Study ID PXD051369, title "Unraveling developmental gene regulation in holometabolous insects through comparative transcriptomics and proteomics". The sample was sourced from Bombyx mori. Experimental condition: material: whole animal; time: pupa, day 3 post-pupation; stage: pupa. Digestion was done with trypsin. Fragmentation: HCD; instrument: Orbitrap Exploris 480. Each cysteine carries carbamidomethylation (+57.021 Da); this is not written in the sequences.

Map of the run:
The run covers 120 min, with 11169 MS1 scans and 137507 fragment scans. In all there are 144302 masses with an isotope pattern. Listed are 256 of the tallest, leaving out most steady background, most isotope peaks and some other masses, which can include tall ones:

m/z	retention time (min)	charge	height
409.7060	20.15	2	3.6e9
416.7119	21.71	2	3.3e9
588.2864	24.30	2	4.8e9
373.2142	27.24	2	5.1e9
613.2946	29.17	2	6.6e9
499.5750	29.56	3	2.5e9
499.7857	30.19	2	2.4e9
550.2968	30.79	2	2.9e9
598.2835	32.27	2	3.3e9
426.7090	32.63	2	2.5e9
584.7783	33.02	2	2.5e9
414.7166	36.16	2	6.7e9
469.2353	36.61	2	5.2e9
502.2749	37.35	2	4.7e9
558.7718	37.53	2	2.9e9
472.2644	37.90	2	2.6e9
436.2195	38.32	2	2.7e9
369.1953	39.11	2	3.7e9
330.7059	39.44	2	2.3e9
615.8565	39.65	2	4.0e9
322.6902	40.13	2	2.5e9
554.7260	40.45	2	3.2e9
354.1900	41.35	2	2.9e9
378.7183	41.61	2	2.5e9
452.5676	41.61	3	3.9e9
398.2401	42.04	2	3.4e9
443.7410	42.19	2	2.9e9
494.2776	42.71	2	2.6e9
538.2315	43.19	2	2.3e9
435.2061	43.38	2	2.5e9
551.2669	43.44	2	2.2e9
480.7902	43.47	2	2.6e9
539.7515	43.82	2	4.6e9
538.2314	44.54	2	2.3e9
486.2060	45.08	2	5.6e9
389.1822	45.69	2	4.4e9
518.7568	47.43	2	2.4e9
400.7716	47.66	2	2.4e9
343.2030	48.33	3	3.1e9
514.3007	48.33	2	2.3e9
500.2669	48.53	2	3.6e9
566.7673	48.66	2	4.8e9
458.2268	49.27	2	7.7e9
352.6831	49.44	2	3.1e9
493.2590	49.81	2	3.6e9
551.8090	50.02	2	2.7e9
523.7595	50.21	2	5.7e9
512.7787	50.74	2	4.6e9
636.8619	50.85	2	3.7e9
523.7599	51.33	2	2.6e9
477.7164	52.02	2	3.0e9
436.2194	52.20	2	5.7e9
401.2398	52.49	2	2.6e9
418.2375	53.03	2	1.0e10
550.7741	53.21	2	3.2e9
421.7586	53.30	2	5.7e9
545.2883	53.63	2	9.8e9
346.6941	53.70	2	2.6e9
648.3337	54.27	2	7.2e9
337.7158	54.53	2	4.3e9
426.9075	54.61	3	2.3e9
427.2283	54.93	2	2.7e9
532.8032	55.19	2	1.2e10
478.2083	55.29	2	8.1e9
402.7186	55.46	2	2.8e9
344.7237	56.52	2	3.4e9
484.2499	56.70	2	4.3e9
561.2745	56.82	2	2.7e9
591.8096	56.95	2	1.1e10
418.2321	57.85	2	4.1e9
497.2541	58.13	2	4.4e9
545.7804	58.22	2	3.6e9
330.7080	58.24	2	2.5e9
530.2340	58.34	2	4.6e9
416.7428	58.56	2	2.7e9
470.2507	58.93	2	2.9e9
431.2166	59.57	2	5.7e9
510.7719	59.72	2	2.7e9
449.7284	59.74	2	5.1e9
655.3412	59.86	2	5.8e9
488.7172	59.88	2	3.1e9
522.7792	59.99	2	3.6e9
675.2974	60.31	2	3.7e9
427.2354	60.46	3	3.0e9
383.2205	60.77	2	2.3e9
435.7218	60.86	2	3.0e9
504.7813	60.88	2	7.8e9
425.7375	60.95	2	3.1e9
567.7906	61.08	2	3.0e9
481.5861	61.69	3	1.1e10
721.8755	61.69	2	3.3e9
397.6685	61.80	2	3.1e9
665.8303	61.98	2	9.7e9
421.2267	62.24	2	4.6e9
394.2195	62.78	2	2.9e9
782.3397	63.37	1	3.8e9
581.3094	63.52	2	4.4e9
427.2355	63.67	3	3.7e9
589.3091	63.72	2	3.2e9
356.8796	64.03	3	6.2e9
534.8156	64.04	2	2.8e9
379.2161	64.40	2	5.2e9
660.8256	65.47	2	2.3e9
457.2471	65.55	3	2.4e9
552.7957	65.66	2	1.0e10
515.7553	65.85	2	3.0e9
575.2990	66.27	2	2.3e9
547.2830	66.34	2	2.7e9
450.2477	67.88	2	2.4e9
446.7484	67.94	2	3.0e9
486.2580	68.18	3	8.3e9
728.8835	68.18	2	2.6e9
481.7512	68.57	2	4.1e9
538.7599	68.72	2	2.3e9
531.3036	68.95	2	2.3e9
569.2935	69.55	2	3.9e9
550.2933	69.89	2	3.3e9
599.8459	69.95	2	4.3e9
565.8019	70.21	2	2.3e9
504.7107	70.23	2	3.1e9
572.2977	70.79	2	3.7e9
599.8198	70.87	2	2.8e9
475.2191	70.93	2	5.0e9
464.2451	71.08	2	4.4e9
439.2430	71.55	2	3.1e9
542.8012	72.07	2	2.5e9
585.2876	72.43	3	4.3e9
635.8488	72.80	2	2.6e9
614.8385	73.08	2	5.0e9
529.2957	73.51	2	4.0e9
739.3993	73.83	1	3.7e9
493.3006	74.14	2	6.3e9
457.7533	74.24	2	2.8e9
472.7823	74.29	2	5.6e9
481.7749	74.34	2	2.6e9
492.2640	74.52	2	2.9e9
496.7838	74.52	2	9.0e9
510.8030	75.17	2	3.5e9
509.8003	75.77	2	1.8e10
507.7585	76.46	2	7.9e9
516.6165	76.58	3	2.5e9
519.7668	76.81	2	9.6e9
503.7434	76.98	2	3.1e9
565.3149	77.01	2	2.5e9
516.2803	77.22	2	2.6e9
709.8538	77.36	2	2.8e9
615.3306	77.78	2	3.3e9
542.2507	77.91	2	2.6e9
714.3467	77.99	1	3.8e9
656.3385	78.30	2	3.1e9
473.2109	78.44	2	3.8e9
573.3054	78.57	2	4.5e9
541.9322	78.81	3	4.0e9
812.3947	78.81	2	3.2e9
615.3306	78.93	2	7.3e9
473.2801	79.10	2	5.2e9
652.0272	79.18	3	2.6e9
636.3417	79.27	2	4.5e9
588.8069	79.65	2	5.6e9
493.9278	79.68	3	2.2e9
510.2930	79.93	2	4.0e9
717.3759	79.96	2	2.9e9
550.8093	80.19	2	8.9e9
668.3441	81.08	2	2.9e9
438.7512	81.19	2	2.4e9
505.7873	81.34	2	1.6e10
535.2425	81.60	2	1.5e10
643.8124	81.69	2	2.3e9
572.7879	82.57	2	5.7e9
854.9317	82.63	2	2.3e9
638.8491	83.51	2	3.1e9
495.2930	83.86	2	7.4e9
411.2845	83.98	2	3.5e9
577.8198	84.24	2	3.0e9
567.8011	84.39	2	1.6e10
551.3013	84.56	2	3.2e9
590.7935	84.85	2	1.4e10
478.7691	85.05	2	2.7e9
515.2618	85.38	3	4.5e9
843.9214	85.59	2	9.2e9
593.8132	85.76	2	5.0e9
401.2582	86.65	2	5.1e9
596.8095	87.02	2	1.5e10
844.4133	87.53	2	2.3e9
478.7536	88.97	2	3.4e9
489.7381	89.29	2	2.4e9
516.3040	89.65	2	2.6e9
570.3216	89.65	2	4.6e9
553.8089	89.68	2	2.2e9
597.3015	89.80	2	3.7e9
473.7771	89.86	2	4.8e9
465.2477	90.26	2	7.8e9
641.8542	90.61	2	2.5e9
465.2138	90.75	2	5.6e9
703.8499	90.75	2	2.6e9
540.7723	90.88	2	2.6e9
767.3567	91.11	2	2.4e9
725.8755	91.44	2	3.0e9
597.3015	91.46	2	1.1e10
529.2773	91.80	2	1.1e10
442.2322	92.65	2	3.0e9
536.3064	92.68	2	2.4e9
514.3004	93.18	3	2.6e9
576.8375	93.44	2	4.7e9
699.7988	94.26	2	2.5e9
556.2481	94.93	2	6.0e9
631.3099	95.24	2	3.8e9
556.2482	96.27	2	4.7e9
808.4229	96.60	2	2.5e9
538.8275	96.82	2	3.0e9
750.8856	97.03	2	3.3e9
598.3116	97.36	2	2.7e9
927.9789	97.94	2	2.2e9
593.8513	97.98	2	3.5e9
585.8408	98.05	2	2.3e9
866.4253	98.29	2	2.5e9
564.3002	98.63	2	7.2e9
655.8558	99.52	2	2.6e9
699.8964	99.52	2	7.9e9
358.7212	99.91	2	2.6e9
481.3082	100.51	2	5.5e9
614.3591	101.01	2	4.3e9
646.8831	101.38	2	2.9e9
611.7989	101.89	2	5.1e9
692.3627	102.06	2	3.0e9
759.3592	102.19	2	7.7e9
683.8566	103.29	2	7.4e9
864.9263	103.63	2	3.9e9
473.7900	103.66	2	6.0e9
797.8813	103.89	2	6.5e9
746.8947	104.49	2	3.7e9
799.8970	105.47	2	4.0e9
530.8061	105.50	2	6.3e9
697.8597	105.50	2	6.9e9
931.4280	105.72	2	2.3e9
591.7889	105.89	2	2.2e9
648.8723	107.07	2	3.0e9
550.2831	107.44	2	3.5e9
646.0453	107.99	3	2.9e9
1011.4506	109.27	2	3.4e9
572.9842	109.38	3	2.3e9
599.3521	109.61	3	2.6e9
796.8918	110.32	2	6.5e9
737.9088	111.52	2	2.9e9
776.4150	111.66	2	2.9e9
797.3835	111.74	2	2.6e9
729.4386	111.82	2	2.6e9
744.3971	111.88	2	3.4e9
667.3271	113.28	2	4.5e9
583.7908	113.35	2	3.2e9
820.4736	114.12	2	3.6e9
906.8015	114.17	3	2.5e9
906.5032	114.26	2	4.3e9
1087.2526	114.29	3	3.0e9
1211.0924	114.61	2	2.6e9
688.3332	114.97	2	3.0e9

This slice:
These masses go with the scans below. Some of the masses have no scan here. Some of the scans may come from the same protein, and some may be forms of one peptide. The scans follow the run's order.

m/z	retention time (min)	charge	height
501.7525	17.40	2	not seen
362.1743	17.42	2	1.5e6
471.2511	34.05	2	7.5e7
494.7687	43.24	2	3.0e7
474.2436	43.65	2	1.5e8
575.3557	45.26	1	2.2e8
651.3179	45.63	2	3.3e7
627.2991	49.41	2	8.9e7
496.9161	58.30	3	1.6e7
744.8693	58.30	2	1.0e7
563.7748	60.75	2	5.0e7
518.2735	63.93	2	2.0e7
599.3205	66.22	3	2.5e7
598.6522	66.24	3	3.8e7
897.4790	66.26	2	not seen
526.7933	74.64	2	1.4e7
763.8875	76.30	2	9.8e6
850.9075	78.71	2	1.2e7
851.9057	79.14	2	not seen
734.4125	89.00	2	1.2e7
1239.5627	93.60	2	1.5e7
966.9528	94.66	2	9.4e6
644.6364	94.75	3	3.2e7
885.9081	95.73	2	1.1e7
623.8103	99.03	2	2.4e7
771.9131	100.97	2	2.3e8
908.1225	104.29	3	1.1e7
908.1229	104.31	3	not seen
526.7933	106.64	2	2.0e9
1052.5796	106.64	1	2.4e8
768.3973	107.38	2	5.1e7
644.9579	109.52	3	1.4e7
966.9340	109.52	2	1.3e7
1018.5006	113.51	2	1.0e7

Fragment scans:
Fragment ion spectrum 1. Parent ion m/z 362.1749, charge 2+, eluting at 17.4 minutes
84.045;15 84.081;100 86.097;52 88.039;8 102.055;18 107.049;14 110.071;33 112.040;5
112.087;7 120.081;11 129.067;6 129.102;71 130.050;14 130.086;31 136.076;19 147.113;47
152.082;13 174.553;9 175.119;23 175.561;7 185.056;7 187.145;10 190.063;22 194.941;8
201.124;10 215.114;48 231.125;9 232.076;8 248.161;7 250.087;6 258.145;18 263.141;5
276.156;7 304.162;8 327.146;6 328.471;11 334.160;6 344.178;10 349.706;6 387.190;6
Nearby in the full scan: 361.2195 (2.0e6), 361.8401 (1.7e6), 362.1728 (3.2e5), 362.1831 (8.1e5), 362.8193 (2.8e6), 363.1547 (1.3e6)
Peaks accounted for: -
Best match: unknown

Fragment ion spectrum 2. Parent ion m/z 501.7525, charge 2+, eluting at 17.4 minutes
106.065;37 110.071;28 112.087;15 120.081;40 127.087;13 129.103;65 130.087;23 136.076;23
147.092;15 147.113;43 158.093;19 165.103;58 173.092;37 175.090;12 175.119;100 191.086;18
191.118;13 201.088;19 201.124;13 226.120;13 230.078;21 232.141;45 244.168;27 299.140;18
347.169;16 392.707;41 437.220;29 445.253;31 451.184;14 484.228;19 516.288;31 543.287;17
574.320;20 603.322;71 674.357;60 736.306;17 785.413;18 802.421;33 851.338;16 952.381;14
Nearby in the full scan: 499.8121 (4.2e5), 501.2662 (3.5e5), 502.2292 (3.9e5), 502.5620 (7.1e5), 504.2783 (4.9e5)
Peaks accounted for:
175.119: y1 +R
445.253: y4 +AAQ
516.288: y5 +A
603.322: y6 +S
674.357: y7 +A
802.421: y8 +Q
201.088: b2 +AE
158.093: y1-NH3
392.707: y8-H2O++
173.092: a2
112.087: imm R-NH3
Best match: AEQASAAAQR (very strong)
Protein: Rab GTPase-binding effector protein 1 (A0A8R2GDM5)

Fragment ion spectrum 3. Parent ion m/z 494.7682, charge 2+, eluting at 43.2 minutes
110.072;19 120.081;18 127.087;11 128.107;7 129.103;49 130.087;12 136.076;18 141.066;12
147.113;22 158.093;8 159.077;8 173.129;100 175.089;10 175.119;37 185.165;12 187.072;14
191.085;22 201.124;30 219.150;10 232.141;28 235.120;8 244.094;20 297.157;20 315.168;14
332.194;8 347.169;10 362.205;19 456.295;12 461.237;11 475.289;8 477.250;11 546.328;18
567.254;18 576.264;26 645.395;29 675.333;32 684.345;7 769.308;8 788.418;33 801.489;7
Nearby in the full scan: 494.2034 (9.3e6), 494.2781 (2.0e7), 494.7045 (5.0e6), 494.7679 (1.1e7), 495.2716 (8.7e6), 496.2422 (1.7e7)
Peaks accounted for:
147.113: y1 +K
332.194: y3 +NA
461.237: y4 +E
576.264: y5 +D
675.333: y6 +V
788.418: y7 +I
201.124: b2 +SI
129.103: y1-H2O
130.087: y1-NH3
315.168: y3-NH3
173.129: a2
Best match: SIIVDENAK (very strong)
Protein: Cathepsin L like protein (catL-like, B5BSX3)
Looks chimeric with: ADGVVAISQK, 2+, precursor 494.28. Ions: b2 187.072, b3 244.094, y3 362.205, y4 475.289, y5 546.328, y6 645.395, y8 801.489

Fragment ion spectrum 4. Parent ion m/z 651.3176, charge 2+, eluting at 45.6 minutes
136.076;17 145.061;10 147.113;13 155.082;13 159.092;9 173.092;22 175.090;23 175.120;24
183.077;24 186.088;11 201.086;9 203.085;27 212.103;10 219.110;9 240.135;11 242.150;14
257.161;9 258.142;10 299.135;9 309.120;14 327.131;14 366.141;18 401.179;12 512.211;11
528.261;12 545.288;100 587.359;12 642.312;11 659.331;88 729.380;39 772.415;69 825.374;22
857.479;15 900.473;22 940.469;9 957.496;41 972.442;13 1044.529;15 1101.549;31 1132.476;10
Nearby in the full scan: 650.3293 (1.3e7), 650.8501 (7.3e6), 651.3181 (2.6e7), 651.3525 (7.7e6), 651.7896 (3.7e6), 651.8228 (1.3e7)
Peaks accounted for:
175.120: y1 +R
545.288: y4 +PCI
659.331: y5 +N
772.415: y6 +I
900.473: y7 +Q
957.496: y8 +G
1044.529: y9 +S
1101.549: y10 +G
201.086: b2 +EA
528.261: y4-NH3
940.469: y8-NH3
183.077: b2-H2O
327.131: b4-H2O
512.211: b6-H2O
173.092: a2
642.312: precursor-H2O++
145.061: GS internal
186.088: GQ internal
212.103: NP internal
242.150: QI internal
Best match: EAGSGQINPCIR (very strong)
Protein: CDGSH iron-sulfur domain-containing protein 2 homologue (A0A8R2AKM5)

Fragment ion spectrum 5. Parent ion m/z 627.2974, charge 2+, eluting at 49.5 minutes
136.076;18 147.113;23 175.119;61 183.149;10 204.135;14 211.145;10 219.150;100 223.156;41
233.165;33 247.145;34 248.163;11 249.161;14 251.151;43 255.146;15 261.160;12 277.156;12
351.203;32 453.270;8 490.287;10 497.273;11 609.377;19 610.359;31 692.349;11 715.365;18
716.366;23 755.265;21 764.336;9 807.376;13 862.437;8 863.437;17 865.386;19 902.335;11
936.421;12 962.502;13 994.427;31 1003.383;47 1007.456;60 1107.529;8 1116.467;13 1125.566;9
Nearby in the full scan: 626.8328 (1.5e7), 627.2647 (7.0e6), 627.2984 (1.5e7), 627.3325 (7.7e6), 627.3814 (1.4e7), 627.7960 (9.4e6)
Peaks accounted for:
147.113: y1 +K
248.163: y2 +T
490.287: y4 +LE
692.349: y6 +SD
807.376: y7 +D
936.421: y8 +E
1007.456: y9 +A
247.145: b2 +FV
219.150: a2
Best match: FVAEDSDLETK (very strong)
Protein: Cathepsin L like protein (catL-like, B5BSX3)

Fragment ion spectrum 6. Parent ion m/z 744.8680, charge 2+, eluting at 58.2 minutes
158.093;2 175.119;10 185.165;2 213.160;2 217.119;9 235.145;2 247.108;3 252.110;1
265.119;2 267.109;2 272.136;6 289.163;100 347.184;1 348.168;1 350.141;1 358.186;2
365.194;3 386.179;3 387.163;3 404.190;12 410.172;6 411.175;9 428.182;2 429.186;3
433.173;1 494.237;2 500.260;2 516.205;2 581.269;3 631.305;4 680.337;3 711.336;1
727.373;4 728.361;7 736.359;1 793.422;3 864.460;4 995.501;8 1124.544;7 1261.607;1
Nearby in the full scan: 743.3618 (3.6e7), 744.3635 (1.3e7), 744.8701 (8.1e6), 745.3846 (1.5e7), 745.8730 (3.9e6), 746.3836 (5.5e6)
Peaks accounted for:
175.119: y1 +R
581.269: y5
680.337: y6 +V
793.422: y7 +L
864.460: y8 +A
995.501: y9 +M
1124.544: y10 +E
1261.607: y11 +H
631.305: y11++
365.194: b3 +LNH
494.237: b4 +E
158.093: y1-NH3
347.184: b3-H2O
348.168: b3-NH3
736.359: precursor-NH3++
Best match: LNHEMALVGYGER (very strong)
Protein: Cathepsin L like protein (catL-like, B5BSX3)

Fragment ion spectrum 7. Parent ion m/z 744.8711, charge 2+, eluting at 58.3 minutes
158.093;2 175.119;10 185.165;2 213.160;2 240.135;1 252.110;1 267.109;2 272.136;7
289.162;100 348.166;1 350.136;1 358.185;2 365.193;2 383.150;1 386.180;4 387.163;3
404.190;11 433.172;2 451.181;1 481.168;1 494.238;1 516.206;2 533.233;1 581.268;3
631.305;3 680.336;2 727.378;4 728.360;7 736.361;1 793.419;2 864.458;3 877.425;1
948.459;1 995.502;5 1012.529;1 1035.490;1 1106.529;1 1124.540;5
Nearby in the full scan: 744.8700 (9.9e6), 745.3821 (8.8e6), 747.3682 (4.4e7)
Same precursor as scan 6 and at about the same time. Recurring here: scan 6's y1, y5, y6, y7, y8, y9, y10 and y11++.
Peaks accounted for:
175.119: y1 +R
581.268: y5
680.336: y6 +V
793.419: y7 +L
864.458: y8 +A
995.502: y9 +M
1124.540: y10 +E
631.305: y11++ +H
365.193: b3 +LNH
494.238: b4 +E
158.093: y1-NH3
1106.529: y10-H2O
348.166: b3-NH3
948.459: b9-NH3
736.361: precursor-NH3++
350.136: YGE internal
Best match: LNHEMALVGYGER (very strong)
Protein: Cathepsin L like protein (catL-like, B5BSX3)

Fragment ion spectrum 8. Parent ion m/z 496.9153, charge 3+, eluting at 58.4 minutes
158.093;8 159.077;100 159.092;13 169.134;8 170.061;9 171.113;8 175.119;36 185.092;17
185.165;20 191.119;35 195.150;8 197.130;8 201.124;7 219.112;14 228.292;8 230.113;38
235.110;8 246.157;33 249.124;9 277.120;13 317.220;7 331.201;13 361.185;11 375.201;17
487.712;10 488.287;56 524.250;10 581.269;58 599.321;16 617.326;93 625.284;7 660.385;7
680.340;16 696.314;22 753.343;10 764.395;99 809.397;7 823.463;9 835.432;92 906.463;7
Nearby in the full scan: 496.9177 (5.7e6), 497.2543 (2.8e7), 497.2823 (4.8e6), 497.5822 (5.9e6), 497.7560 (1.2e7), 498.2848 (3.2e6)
The same neutral mass as scan 6, in a different charge state and at about the same time. The peaks in common include that scan's y1, y5 and y6.
Peaks accounted for:
175.119: y1 +R
361.185: y3 +GE
524.250: y4 +Y
581.269: y5 +G
680.340: y6 +V
625.284: b5
696.314: b6 +A
809.397: b7 +L
158.093: y1-NH3
Best match: LNHEMALVGYGER (very strong)
Protein: Cathepsin L like protein (catL-like, B5BSX3)
Looks chimeric with: SAAFELEAR, 2+, precursor 497.25. Ions: b2 159.077, b3 230.113, y2 246.157, y3 375.201, y4 488.287, y5 617.326, y6 764.395, y7 835.432

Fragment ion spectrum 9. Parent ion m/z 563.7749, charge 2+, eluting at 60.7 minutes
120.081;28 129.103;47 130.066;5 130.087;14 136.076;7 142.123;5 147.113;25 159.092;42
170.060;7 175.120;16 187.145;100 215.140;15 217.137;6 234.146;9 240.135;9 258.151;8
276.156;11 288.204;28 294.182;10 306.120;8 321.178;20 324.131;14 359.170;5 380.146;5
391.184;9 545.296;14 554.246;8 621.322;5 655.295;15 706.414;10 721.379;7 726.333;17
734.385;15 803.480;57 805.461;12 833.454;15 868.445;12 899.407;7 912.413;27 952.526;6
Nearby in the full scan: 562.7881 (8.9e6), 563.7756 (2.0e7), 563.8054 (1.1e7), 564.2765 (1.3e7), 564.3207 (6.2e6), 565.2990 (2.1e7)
Peaks accounted for:
147.113: y1 +K
276.156: y2 +E
391.184: y3 +D
554.246: y4 +Y
655.295: y5 +T
726.333: y6 +A
912.413: y7 +W
215.140: b2 +TI
129.103: y1-H2O
130.087: y1-NH3
187.145: a2
359.170: WAT internal
380.146: TYD internal
136.076: imm Y
159.092: imm W
Best match: TIWATYDEK (very strong)
Protein: Cathepsin L like protein (catL-like, B5BSX3)

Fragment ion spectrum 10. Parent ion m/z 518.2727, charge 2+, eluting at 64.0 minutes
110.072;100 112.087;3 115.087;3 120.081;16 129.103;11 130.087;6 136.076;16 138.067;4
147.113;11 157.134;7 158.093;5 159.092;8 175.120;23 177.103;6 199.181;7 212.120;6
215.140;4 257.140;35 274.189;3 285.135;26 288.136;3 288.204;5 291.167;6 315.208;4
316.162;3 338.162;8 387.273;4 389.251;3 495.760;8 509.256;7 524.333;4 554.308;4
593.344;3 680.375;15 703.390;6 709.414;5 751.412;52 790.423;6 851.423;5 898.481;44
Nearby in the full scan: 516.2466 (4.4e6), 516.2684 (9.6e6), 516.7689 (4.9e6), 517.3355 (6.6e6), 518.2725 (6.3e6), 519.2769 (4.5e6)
Peaks accounted for:
175.120: y1 +R
593.344: y5
680.375: y6 +S
751.412: y7 +A
898.481: y8 +F
285.135: b2 +HF
158.093: y1-NH3
316.162: y3-NH3
338.162: b3-H2O
257.140: a2
215.140: LT internal
110.072: imm H
112.087: imm R-NH3
120.081: imm F
Best match: HFASFLTGR (very strong)
Protein: Dorsal-ventral patterning protein Sog (A0A8R2GB76)

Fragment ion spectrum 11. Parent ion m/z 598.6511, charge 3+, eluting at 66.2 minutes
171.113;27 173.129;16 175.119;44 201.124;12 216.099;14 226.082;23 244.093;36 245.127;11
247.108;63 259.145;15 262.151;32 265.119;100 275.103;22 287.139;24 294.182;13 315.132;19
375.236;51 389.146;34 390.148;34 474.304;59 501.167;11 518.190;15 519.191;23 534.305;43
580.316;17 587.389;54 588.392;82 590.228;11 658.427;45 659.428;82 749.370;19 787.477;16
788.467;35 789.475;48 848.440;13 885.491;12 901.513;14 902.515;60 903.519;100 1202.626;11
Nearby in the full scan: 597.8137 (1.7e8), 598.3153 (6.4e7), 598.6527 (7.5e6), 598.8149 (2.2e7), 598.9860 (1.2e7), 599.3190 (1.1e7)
Peaks accounted for:
749.370: y7
848.440: y8 +V
1202.626: y12
171.113: b2 +VA
Best match: VAAVNHGPLSVSIDATDK (weak)
Protein: Cathepsin L like protein (catL-like, B5BSX3), if the peptide is right

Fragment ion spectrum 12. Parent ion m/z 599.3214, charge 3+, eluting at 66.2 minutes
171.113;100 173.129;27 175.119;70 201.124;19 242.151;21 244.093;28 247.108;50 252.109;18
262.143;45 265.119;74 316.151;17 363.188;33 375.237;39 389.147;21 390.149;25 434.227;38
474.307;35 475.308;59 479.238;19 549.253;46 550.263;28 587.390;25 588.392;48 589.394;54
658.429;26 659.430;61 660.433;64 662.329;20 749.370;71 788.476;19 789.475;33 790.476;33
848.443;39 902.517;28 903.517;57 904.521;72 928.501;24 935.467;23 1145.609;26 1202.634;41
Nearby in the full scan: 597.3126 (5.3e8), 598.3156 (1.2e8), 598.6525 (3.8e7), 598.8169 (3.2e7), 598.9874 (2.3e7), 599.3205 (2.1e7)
Peaks accounted for:
262.143: y2 +DK
363.188: y3 +T
434.227: y4 +A
549.253: y5 +D
749.370: y7 +SI
848.443: y8 +V
935.467: y9 +S
1145.609: y11 +PL
1202.634: y12 +G
171.113: b2 +VA
242.151: b3 +A
928.501: b10-H2O
316.151: SID internal
Best match: VAAVNHGPLSVSIDATDK picked at isotope +2 (very strong)
Protein: Cathepsin L like protein (catL-like, B5BSX3)

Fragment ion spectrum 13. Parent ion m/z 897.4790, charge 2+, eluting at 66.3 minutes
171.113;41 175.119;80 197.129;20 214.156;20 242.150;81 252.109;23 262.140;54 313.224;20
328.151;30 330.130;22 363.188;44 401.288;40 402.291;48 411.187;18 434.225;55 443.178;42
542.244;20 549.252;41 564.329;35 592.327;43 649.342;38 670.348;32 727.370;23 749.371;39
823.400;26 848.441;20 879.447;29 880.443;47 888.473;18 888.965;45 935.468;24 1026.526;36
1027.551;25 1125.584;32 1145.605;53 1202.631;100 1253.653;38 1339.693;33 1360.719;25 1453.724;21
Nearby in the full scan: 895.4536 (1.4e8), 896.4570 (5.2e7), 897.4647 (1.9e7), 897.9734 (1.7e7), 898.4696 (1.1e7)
Peaks accounted for:
262.140: y2 +DK
363.188: y3 +T
434.225: y4 +A
549.252: y5 +D
749.371: y7 +SI
848.441: y8 +V
935.468: y9 +S
1145.605: y11 +PL
1202.631: y12 +G
1339.693: y13 +H
670.348: y13++
1453.724: y14 +N
727.370: y14++
171.113: b2 +VA
242.150: b3 +A
592.327: b6 +VNH
649.342: b7 +G
1360.719: b14
214.156: a3
564.329: a6
888.473: precursor-H2O++
888.965: precursor-NH3++
252.109: NH internal
Best match: VAAVNHGPLSVSIDATDK (very strong)
Protein: Cathepsin L like protein (catL-like, B5BSX3)

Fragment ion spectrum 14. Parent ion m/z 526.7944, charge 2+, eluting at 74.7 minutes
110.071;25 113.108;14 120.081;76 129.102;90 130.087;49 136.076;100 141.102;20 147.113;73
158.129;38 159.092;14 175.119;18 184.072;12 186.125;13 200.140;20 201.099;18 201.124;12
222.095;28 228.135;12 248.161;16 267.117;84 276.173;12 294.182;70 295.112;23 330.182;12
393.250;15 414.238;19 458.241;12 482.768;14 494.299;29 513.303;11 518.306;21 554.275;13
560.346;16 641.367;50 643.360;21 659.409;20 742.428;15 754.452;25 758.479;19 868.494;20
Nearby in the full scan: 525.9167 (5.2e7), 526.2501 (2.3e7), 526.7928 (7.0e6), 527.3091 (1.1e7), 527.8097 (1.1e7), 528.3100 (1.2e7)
Peaks accounted for:
147.113: y1 +K
560.346: y5
659.409: y6 +V
758.479: y7 +V
295.112: b2 +MY
129.102: y1-H2O
130.087: y1-NH3
267.117: a2
414.238: VSNL internal
136.076: imm Y
Best match: MYVVSNLVK (very strong)
Protein: CDGSH iron-sulfur domain-containing protein 2 homologue (A0A8R2AKM5)

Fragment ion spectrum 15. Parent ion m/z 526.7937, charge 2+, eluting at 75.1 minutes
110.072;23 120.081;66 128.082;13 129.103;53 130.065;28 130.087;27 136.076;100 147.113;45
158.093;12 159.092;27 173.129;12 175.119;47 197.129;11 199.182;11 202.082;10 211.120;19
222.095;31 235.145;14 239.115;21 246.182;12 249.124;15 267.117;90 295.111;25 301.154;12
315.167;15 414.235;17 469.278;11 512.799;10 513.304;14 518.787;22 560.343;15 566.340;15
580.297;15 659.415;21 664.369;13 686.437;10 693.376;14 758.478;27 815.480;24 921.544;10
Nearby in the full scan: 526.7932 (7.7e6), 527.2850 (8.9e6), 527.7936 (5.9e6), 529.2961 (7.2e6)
The same precursor as scan 14 and at about the same time. The peaks in common include scan 14's b2, y1, y5, y6 and y7.
Peaks accounted for:
147.113: y1 +K
246.182: y2 +V
560.343: y5 +SNL
659.415: y6 +V
758.478: y7 +V
921.544: y8 +Y
295.111: b2 +MY
129.103: y1-H2O
130.087: y1-NH3
267.117: a2
301.154: VSN internal
315.167: SNL internal
414.235: VSNL internal
136.076: imm Y
Best match: MYVVSNLVK (very strong)
Protein: CDGSH iron-sulfur domain-containing protein 2 homologue (A0A8R2AKM5)

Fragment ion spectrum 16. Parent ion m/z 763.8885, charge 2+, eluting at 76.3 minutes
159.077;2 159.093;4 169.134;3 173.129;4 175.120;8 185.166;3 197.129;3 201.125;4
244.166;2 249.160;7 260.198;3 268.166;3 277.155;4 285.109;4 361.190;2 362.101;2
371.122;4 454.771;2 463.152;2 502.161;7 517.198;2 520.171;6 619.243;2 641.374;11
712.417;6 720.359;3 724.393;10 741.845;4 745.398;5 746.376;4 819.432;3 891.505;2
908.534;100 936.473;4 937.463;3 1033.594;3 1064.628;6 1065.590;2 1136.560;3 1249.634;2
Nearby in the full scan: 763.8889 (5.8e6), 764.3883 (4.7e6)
Peaks accounted for:
175.120: y1 +R
641.374: y7
712.417: y8 +A
908.534: y10 +PV
454.771: y10++
1064.628: y12 +GV
362.101: b3 +DDM
463.152: b4 +T
520.171: b5 +G
619.243: b6 +V
891.505: y10-NH3
502.161: b5-H2O
159.077: TG internal
169.134: VP-CO internal
197.129: VP internal
268.166: PVA internal
Best match: DDMTGVPVAPGVAAAR (strong)
Protein: Dorsal-ventral patterning protein Sog (A0A8R2GB76)

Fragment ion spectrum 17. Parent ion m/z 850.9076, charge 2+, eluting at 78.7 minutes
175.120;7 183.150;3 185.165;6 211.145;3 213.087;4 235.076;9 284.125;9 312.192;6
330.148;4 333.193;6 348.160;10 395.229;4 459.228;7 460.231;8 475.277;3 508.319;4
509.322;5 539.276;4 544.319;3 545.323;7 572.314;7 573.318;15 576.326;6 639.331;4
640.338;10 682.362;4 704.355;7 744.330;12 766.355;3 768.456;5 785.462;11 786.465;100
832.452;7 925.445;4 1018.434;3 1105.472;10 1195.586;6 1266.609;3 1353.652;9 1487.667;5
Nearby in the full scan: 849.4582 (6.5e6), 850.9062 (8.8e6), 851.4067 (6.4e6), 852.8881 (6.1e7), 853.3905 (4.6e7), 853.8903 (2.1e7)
Peaks accounted for:
333.193: y2 +WK
682.362: y5 +YSV
925.445: y7 +QD
1195.586: y10 +GNV
1266.609: y11 +A
1353.652: y12 +S
235.076: b2 +M(ox)S
348.160: b3 +I
330.148: b3-H2O
Best match: M(ox)SISAGNVQDYSVWK (strong)
Protein: Cathepsin L like protein (catL-like, B5BSX3)

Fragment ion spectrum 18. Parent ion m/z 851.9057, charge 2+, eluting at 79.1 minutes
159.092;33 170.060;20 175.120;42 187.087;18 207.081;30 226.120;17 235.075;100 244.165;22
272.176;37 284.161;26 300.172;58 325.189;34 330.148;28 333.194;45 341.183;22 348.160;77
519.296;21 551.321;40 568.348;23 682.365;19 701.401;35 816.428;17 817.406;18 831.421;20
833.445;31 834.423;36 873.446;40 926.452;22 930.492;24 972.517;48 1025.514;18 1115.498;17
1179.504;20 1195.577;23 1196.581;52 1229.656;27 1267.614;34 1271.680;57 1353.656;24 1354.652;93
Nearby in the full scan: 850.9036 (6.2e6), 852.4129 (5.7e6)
Peaks accounted for:
333.194: y2 +WK
519.296: y4 +SV
682.365: y5 +Y
1195.577: y10
1353.656: y12 +SA
235.075: b2 +M(ox)S
348.160: b3 +I
284.161: b3-CH4SO
330.148: b3-H2O
207.081: a2
159.092: imm W
1196.581: y10 M+1
1354.652: y12 M+1
Best match: M(ox)SISAGNVQDYSVWK picked at isotope +2 (moderate) or M(ox)SISAGNVQ(deam)DYSVWK picked at isotope +1 (very weak) or M(ox)SISAGN(deam)VQDYSVWK picked at isotope +1 (very weak)
Deamidation and a 13C precursor both add about 1 Da.
Protein: Cathepsin L like protein (catL-like, B5BSX3)

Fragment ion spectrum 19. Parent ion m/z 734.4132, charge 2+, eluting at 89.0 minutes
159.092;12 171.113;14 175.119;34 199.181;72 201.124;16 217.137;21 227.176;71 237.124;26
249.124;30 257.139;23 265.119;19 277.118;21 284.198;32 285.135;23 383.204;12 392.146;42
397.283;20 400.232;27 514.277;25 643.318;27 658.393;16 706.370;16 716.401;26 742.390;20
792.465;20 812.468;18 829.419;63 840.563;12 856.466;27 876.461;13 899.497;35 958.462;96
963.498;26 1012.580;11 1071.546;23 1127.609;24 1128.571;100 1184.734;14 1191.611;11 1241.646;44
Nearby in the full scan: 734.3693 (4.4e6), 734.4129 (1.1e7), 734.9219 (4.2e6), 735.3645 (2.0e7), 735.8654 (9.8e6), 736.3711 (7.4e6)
Peaks accounted for:
175.119: y1 +R
400.232: y3 +PQ
514.277: y4 +N
643.318: y5 +E
742.390: y6 +V
829.419: y7 +S
958.462: y8 +E
1071.546: y9 +I
1128.571: y10 +G
1241.646: y11 +L
227.176: b2 +LL
397.283: b4 +LG
383.204: y3-NH3
199.181: a2
171.113: LG internal
284.198: LLG internal
Best match: LLLGIESVENPQR (very strong)
Protein: Dorsal-ventral patterning protein Sog (A0A8R2GB76)

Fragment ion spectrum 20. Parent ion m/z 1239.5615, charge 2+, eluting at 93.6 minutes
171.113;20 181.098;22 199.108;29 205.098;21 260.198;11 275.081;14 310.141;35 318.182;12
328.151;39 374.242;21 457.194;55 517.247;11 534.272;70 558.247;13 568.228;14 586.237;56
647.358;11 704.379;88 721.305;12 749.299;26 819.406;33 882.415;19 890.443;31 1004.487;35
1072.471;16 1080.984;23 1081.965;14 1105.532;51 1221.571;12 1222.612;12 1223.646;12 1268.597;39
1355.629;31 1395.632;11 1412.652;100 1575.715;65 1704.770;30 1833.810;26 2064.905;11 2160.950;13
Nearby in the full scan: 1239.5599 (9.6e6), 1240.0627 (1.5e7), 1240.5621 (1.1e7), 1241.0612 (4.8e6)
Peaks accounted for:
260.198: y2 +IK
374.242: y3 +N
534.272: y4 +C
647.358: y5 +I
704.379: y6 +G
819.406: y7 +D
890.443: y8 +A
1004.487: y9 +N
1105.532: y10 +T
1268.597: y11 +Y
1355.629: y12 +S
1412.652: y13 +G
1575.715: y14 +Y
1704.770: y15 +E
1833.810: y16 +E
2160.950: y19 +PTE
1080.984: y19++
205.098: b2 +FG
318.182: b3 +L
517.247: y4-NH3
1395.632: y13-NH3
1072.471: y19-NH3++
171.113: GL internal
181.098: PT-H2O internal
199.108: PT internal
275.081: CN internal
310.141: PTE-H2O internal
328.151: PTE internal
457.194: PTEE internal
586.237: PTEEE internal
749.299: PTEEEY internal
Best match: FGLPTEEEYGSYTNADGICNIK (very strong)
Protein: Cathepsin L like protein (catL-like, B5BSX3)

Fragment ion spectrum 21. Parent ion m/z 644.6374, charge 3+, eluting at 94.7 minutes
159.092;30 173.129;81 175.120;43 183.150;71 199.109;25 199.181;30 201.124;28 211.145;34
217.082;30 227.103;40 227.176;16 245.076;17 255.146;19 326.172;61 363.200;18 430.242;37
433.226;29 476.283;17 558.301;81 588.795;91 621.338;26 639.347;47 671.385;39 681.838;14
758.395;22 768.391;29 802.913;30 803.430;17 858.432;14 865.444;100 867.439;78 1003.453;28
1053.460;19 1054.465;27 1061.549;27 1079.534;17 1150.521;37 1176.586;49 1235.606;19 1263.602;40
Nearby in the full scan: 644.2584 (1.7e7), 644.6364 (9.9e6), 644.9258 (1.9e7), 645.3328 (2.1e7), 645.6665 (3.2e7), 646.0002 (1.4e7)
Peaks accounted for:
175.120: y1 +R
621.338: y5
758.395: y6 +H
1079.534: y9 +GTY
1176.586: y10 +P
588.795: y10++
681.838: y11++ +W
245.076: b2 +DE
217.082: a2
326.172: PLD internal
159.092: imm W
Best match: DEPLDWPGTYHFEAVR (strong)
Protein: Cathepsin L like protein (catL-like, B5BSX3)
Looks chimeric with: SLESWRDEFLIQASPR, 3+, precursor 645.33. Ions: b2 201.124, y4 430.242, y5 558.301, y6 671.385, b8 1003.453, b9 1150.521, b10 1263.602

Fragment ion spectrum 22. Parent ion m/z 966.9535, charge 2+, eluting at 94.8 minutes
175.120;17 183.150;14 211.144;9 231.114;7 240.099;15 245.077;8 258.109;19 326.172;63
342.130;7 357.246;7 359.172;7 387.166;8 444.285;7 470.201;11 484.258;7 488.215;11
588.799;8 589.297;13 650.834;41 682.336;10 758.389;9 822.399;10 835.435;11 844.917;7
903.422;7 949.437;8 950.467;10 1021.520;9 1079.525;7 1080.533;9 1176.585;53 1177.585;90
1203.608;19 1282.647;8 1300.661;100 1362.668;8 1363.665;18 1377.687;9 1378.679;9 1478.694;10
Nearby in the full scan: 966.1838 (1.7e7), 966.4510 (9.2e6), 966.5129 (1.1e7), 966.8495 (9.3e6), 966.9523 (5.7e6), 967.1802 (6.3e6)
Peaks accounted for:
175.120: y1 +R
758.389: y6
1079.525: y9 +GTY
1176.585: y10 +P
588.799: y10++
1362.668: y11 +W
245.077: b2 +DE
342.130: b3 +P
589.297: y10++ M+1
1080.533: y9 M+1
1177.585: y10 M+1
1363.665: y11 M+1
Best match: DEPLDWPGTYHFEAVR picked at isotope +1 (strong)
Protein: Cathepsin L like protein (catL-like, B5BSX3)

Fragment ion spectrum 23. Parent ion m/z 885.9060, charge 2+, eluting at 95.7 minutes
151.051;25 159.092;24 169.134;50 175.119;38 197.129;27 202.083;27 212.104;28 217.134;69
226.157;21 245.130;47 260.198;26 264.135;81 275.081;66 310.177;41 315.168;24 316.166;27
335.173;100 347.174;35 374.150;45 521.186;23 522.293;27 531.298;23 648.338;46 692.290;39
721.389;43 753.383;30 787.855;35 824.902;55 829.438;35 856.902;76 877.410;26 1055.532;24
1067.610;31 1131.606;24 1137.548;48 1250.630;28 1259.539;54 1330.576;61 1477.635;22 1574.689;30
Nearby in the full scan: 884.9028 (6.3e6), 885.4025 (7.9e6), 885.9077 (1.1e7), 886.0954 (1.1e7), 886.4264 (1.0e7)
Peaks accounted for:
260.198: y2 +LK
522.293: y4 +FD
1137.548: y10
1250.630: y11 +L
275.081: b2 +CN
374.150: b3 +V
521.186: b4 +M(ox)
Best match: CNVM(ox)LGSEDNIFDLK (strong)
Protein: Cathepsin L like protein (catL-like, B5BSX3)

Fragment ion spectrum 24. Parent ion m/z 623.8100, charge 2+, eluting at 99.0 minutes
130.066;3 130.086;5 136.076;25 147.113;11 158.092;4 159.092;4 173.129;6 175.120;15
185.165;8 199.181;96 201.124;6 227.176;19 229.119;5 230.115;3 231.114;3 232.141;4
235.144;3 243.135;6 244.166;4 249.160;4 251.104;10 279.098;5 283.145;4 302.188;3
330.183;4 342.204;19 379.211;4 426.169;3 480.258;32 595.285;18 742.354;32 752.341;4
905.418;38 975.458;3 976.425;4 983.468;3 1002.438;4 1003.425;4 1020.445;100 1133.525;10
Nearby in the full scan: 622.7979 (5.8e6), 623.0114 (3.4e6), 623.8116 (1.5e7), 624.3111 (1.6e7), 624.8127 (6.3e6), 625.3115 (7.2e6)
Peaks accounted for:
175.120: y1 +R
232.141: y2 +G
379.211: y3 +F
480.258: y4 +T
595.285: y5 +D
742.354: y6 +F
905.418: y7 +Y
1020.445: y8 +D
1133.525: y9 +I
227.176: b2 +LI
342.204: b3 +D
158.092: y1-NH3
1002.438: y8-H2O
1003.425: y8-NH3
199.181: a2
201.124: ID-CO internal
229.119: ID internal
251.104: DY-CO internal
279.098: DY internal
426.169: DYF internal
136.076: imm Y
Best match: LIDYFDTFGR (very strong)
Protein: Tetraspanin (A0A8R2R7P8)

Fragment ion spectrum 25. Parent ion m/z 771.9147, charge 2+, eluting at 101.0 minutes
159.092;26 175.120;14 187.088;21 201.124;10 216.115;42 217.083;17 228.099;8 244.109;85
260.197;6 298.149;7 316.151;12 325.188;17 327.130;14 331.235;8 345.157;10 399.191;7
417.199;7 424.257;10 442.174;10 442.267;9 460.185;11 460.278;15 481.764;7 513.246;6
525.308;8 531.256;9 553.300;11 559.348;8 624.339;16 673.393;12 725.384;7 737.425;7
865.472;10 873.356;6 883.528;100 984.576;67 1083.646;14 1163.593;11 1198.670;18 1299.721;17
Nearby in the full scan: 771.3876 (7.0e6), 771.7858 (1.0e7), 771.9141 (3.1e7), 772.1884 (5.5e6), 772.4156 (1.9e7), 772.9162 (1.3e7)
Peaks accounted for:
260.197: y2 +LK
331.235: y3 +A
460.278: y4 +E
559.348: y5 +V
673.393: y6 +N
883.528: y8 +PL
442.267: y8++
984.576: y9 +T
1083.646: y10 +V
1198.670: y11 +D
1299.721: y12 +T
244.109: b2 +GW
345.157: b3 +T
460.185: b4 +D
442.174: b4-H2O
216.115: a2
201.124: VT internal
217.083: TD internal
316.151: TDV internal
325.188: PLN internal
417.199: TDVT internal
424.257: PLNV internal
553.300: PLNVE internal
624.339: PLNVEA internal
159.092: imm W
Best match: GWTDVTPLNVEALK (very strong)
Protein: Cathepsin L like protein (catL-like, B5BSX3)

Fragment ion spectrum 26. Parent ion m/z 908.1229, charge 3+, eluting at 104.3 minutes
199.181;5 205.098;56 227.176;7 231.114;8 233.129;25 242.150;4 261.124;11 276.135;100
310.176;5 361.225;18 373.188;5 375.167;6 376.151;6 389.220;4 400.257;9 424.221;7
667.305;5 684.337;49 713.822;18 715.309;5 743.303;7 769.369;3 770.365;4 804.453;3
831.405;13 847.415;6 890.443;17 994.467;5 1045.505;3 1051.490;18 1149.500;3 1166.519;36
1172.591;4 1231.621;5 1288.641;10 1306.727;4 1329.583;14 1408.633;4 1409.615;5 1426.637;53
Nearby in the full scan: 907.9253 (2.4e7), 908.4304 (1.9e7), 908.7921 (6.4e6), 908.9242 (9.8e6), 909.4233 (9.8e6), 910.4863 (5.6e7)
Peaks accounted for:
804.453: y7
1231.621: y11
1288.641: y12 +G
227.176: b2 +II
1172.591: b10
831.405: y15-H2O++
199.181: a2
Best match: IILPETDNFEYVGPDSQTVENTIK (weak)
Protein: Cathepsin L like protein (catL-like, B5BSX3), if the peptide is right

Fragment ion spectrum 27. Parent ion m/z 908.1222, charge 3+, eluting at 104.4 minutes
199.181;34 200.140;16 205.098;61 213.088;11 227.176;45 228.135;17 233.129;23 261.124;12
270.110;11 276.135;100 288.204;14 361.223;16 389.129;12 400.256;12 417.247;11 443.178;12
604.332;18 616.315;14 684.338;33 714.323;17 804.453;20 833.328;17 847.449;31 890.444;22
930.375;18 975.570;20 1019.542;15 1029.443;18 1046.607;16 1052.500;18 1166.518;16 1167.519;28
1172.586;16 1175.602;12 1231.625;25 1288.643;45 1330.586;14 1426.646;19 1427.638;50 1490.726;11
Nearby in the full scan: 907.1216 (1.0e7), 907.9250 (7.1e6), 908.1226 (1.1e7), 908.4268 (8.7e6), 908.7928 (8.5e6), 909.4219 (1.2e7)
Peaks accounted for:
604.332: y5
804.453: y7 +TV
1019.542: y9 +SQ
1231.625: y11 +PD
616.315: y11++
1288.643: y12 +G
227.176: b2 +II
1172.586: b10
199.181: a2
270.110: GPD internal
443.178: PETD internal
Best match: IILPETDNFEYVGPDSQTVENTIK (strong)
Protein: Cathepsin L like protein (catL-like, B5BSX3)

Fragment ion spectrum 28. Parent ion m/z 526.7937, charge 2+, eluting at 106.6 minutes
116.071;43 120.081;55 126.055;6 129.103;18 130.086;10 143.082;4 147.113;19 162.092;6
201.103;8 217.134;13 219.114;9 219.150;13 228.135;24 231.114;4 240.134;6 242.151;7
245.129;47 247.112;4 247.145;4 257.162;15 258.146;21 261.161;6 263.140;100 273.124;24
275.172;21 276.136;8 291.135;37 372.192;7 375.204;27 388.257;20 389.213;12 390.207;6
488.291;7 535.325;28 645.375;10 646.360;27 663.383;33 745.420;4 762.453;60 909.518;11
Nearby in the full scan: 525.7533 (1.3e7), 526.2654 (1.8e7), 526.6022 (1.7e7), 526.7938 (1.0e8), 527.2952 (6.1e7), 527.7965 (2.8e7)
Peaks accounted for:
147.113: y1 +K
275.172: y2 +Q
388.257: y3 +L
535.325: y4 +F
276.136: b2 +M(ox)K
129.103: y1-H2O
130.086: y1-NH3
257.162: y2-H2O
258.146: y2-NH3
120.081: imm F
Best match: M(ox)KELFLQK (strong)
Protein: Rab GTPase-binding effector protein 1 (A0A8R2GDM5)

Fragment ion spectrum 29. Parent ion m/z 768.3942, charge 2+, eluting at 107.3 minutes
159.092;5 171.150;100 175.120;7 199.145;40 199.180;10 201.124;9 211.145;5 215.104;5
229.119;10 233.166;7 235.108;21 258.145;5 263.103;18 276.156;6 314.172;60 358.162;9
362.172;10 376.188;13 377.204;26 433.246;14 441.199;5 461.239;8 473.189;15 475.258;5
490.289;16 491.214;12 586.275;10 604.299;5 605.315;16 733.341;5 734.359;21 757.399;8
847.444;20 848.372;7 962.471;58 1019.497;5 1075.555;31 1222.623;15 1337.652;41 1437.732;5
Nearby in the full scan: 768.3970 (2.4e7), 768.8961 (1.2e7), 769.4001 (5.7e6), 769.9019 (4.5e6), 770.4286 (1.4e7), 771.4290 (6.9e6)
Peaks accounted for:
276.156: y2 +EK
377.204: y3 +T
490.289: y4 +I
605.315: y5 +D
734.359: y6 +E
847.444: y7 +I
962.471: y8 +D
1075.555: y9 +I
1222.623: y10 +F
1337.652: y11 +D
199.145: b2 +VV
314.172: b3 +D
461.239: b4 +F
258.145: y2-H2O
171.150: a2
433.246: a4
201.124: ID-CO internal
215.104: VD internal
229.119: ID internal
235.108: DF-CO internal
263.103: DF internal
358.162: DIE internal
362.172: VDF internal
376.188: DFI internal
473.189: DIED internal
475.258: VDFI internal
491.214: DFID internal
Best match: VVDFIDIEDITEK (very strong)
Protein: CDGSH iron-sulfur domain-containing protein 2 homologue (A0A8R2AKM5)

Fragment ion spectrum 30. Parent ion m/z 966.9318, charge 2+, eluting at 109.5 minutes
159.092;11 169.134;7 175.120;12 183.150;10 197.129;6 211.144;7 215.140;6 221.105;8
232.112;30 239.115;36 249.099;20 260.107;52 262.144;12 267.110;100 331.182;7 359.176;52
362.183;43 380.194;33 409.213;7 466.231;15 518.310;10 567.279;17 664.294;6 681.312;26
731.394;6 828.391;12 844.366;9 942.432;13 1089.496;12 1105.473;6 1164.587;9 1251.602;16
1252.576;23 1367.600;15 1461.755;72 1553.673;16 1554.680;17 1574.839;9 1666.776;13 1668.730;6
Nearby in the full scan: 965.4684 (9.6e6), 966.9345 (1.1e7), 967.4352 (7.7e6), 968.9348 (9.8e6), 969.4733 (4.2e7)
Peaks accounted for:
262.144: y2 +DK
409.213: y3 +F
466.231: y4 +G
567.279: y5 +T
828.391: y7 +FN
942.432: y8 +N
1089.496: y9 +F
1252.576: y10 +Y
1367.600: y11 +D
1553.673: y12 +W
1666.776: y13 +I
267.110: b2 +HE
380.194: b3 +I
681.312: b5 +WD
844.366: b6 +Y
1105.473: b8 +FN
664.294: y6-NH3
249.099: b2-H2O
362.183: b3-H2O
239.115: a2
159.092: imm W
1554.680: y12 M+1
Best match: HEIWDYFNFNTGFDK (very strong)
Protein: Cathepsin L like protein (catL-like, B5BSX3)

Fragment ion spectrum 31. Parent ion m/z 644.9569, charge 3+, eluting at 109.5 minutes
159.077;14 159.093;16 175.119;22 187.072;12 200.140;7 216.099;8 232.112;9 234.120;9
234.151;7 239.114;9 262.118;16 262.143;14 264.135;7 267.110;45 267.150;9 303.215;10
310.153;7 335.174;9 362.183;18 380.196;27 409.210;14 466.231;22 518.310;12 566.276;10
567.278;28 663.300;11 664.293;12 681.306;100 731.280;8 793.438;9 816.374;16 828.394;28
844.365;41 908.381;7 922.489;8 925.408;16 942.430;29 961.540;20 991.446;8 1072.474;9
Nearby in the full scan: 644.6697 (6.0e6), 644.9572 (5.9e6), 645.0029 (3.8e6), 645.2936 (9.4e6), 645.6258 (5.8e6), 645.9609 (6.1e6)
Same neutral mass as scan 30, in a different charge state and at about the same time. Recurring here: scan 30's b5, b6, y2, y3, y4, y5, y7 and y8.
Peaks accounted for:
262.143: y2 +DK
409.210: y3 +F
466.231: y4 +G
567.278: y5 +T
828.394: y7 +FN
942.430: y8 +N
267.110: b2 +HE
380.196: b3 +I
566.276: b4 +W
681.306: b5 +D
844.365: b6 +Y
991.446: b7 +F
664.293: y6-NH3
925.408: y8-NH3
1072.474: y9-NH3
362.183: b3-H2O
663.300: b5-H2O
239.114: a2
816.374: a6
159.077: TG internal
216.099: NT internal
262.118: FN internal
159.093: imm W
Best match: HEIWDYFNFNTGFDK (very strong)
Protein: Cathepsin L like protein (catL-like, B5BSX3)

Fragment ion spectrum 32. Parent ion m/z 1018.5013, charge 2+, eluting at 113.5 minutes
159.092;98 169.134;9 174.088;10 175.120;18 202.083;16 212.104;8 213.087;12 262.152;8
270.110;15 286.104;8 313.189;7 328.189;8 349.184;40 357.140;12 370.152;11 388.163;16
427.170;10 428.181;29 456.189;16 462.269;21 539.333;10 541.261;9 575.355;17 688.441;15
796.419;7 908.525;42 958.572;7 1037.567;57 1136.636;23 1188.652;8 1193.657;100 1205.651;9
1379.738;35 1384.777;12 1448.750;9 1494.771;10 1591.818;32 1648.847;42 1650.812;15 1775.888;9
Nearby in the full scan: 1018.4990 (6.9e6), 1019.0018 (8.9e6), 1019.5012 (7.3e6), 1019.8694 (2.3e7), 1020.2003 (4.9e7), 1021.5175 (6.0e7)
Peaks accounted for:
175.120: y1 +R
262.152: y2 +S
349.184: y3 +S
462.269: y4 +I
575.355: y5 +L
688.441: y6 +L
908.525: y8 +GY
1037.567: y9 +E
1136.636: y10 +V
1193.657: y11 +G
1379.738: y12 +W
1494.771: y13 +D
1591.818: y14 +P
796.419: y14++
1648.847: y15 +G
202.083: b2 +NS
388.163: b3 +W
370.152: b3-H2O
427.170: b4-H2O
174.088: a2
213.087: PD internal
270.110: GPD internal
456.189: WGPD internal
159.092: imm W
Best match: NSWGPDWGVEGYLLISSR (very strong)
Protein: Cathepsin L like protein (catL-like, B5BSX3)

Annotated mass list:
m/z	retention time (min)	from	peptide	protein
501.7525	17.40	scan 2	AEQASAAAQR	Rab GTPase-binding effector protein 1 (A0A8R2GDM5)
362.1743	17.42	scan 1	not assigned	-
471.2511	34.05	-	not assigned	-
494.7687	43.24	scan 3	SIIVDENAK	catL-like
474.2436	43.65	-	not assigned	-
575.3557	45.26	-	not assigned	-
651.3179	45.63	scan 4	EAGSGQINPCIR	CDGSH iron-sulfur domain-containing protein 2 homologue (A0A8R2AKM5)
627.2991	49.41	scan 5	FVAEDSDLETK	catL-like
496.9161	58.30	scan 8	LNHEMALVGYGER	catL-like
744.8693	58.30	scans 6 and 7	LNHEMALVGYGER	catL-like
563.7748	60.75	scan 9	TIWATYDEK	catL-like
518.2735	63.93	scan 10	HFASFLTGR	Dorsal-ventral patterning protein Sog (A0A8R2GB76)
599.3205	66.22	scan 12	VAAVNHGPLSVSIDATDK picked at isotope +2	catL-like
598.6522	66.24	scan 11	VAAVNHGPLSVSIDATDK (uncertain)	catL-like, if the peptide is right
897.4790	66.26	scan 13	VAAVNHGPLSVSIDATDK	catL-like
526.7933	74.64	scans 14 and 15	MYVVSNLVK	CDGSH iron-sulfur domain-containing protein 2 homologue (A0A8R2AKM5)
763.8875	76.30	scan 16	DDMTGVPVAPGVAAAR	Dorsal-ventral patterning protein Sog (A0A8R2GB76)
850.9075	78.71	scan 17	M(ox)SISAGNVQDYSVWK	catL-like
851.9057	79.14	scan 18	M(ox)SISAGNVQDYSVWK picked at isotope +2 (uncertain)	catL-like
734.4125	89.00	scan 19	LLLGIESVENPQR	Dorsal-ventral patterning protein Sog (A0A8R2GB76)
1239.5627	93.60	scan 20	FGLPTEEEYGSYTNADGICNIK	catL-like
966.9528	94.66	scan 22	DEPLDWPGTYHFEAVR picked at isotope +1	catL-like
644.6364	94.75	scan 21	DEPLDWPGTYHFEAVR	catL-like
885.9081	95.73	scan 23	CNVM(ox)LGSEDNIFDLK	catL-like
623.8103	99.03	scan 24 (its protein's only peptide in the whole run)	LIDYFDTFGR	Tetraspanin (A0A8R2R7P8) (rests on one peptide)
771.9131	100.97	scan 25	GWTDVTPLNVEALK	catL-like
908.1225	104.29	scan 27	IILPETDNFEYVGPDSQTVENTIK	catL-like
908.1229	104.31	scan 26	IILPETDNFEYVGPDSQTVENTIK (uncertain)	catL-like, if the peptide is right
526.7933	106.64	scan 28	M(ox)KELFLQK	Rab GTPase-binding effector protein 1 (A0A8R2GDM5)
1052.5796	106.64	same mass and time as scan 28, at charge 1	M(ox)KELFLQK	Rab GTPase-binding effector protein 1 (A0A8R2GDM5)
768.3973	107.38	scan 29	VVDFIDIEDITEK	CDGSH iron-sulfur domain-containing protein 2 homologue (A0A8R2AKM5)
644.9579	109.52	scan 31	HEIWDYFNFNTGFDK	catL-like
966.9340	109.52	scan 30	HEIWDYFNFNTGFDK	catL-like
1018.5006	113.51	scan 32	NSWGPDWGVEGYLLISSR	catL-like

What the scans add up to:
- Scans 2 and 28: 2 peptides of Rab GTPase-binding effector protein 1 (A0A8R2GDM5). These scans cover residues 39-46 and 300-309 of its 585 residues.
- Scans 3, 5, 6, 7, 8, 9, 12, 13, 17, 18, 20, 21, 22, 23, 25, 27, 30, 31 and 32: 13 peptides of Cathepsin L like protein (catL-like, B5BSX3). These scans cover residues 23-53, 69-77, 100-149, 153-161, 185-199, 412-433, 443-474, 493-505 and 515-532 of its 547 residues. Scans 11 and 26 may belong here too.
- Scans 4, 14, 15 and 29: 3 peptides of CDGSH iron-sulfur domain-containing protein 2 homologue (A0A8R2AKM5). These scans cover residues 1-9, 62-73 and 79-91 of its 132 residues.
- Scans 10, 16 and 19: 3 peptides of Dorsal-ventral patterning protein Sog (A0A8R2GB76). These scans cover residues 141-149, 157-172 and 398-410 of its 927 residues.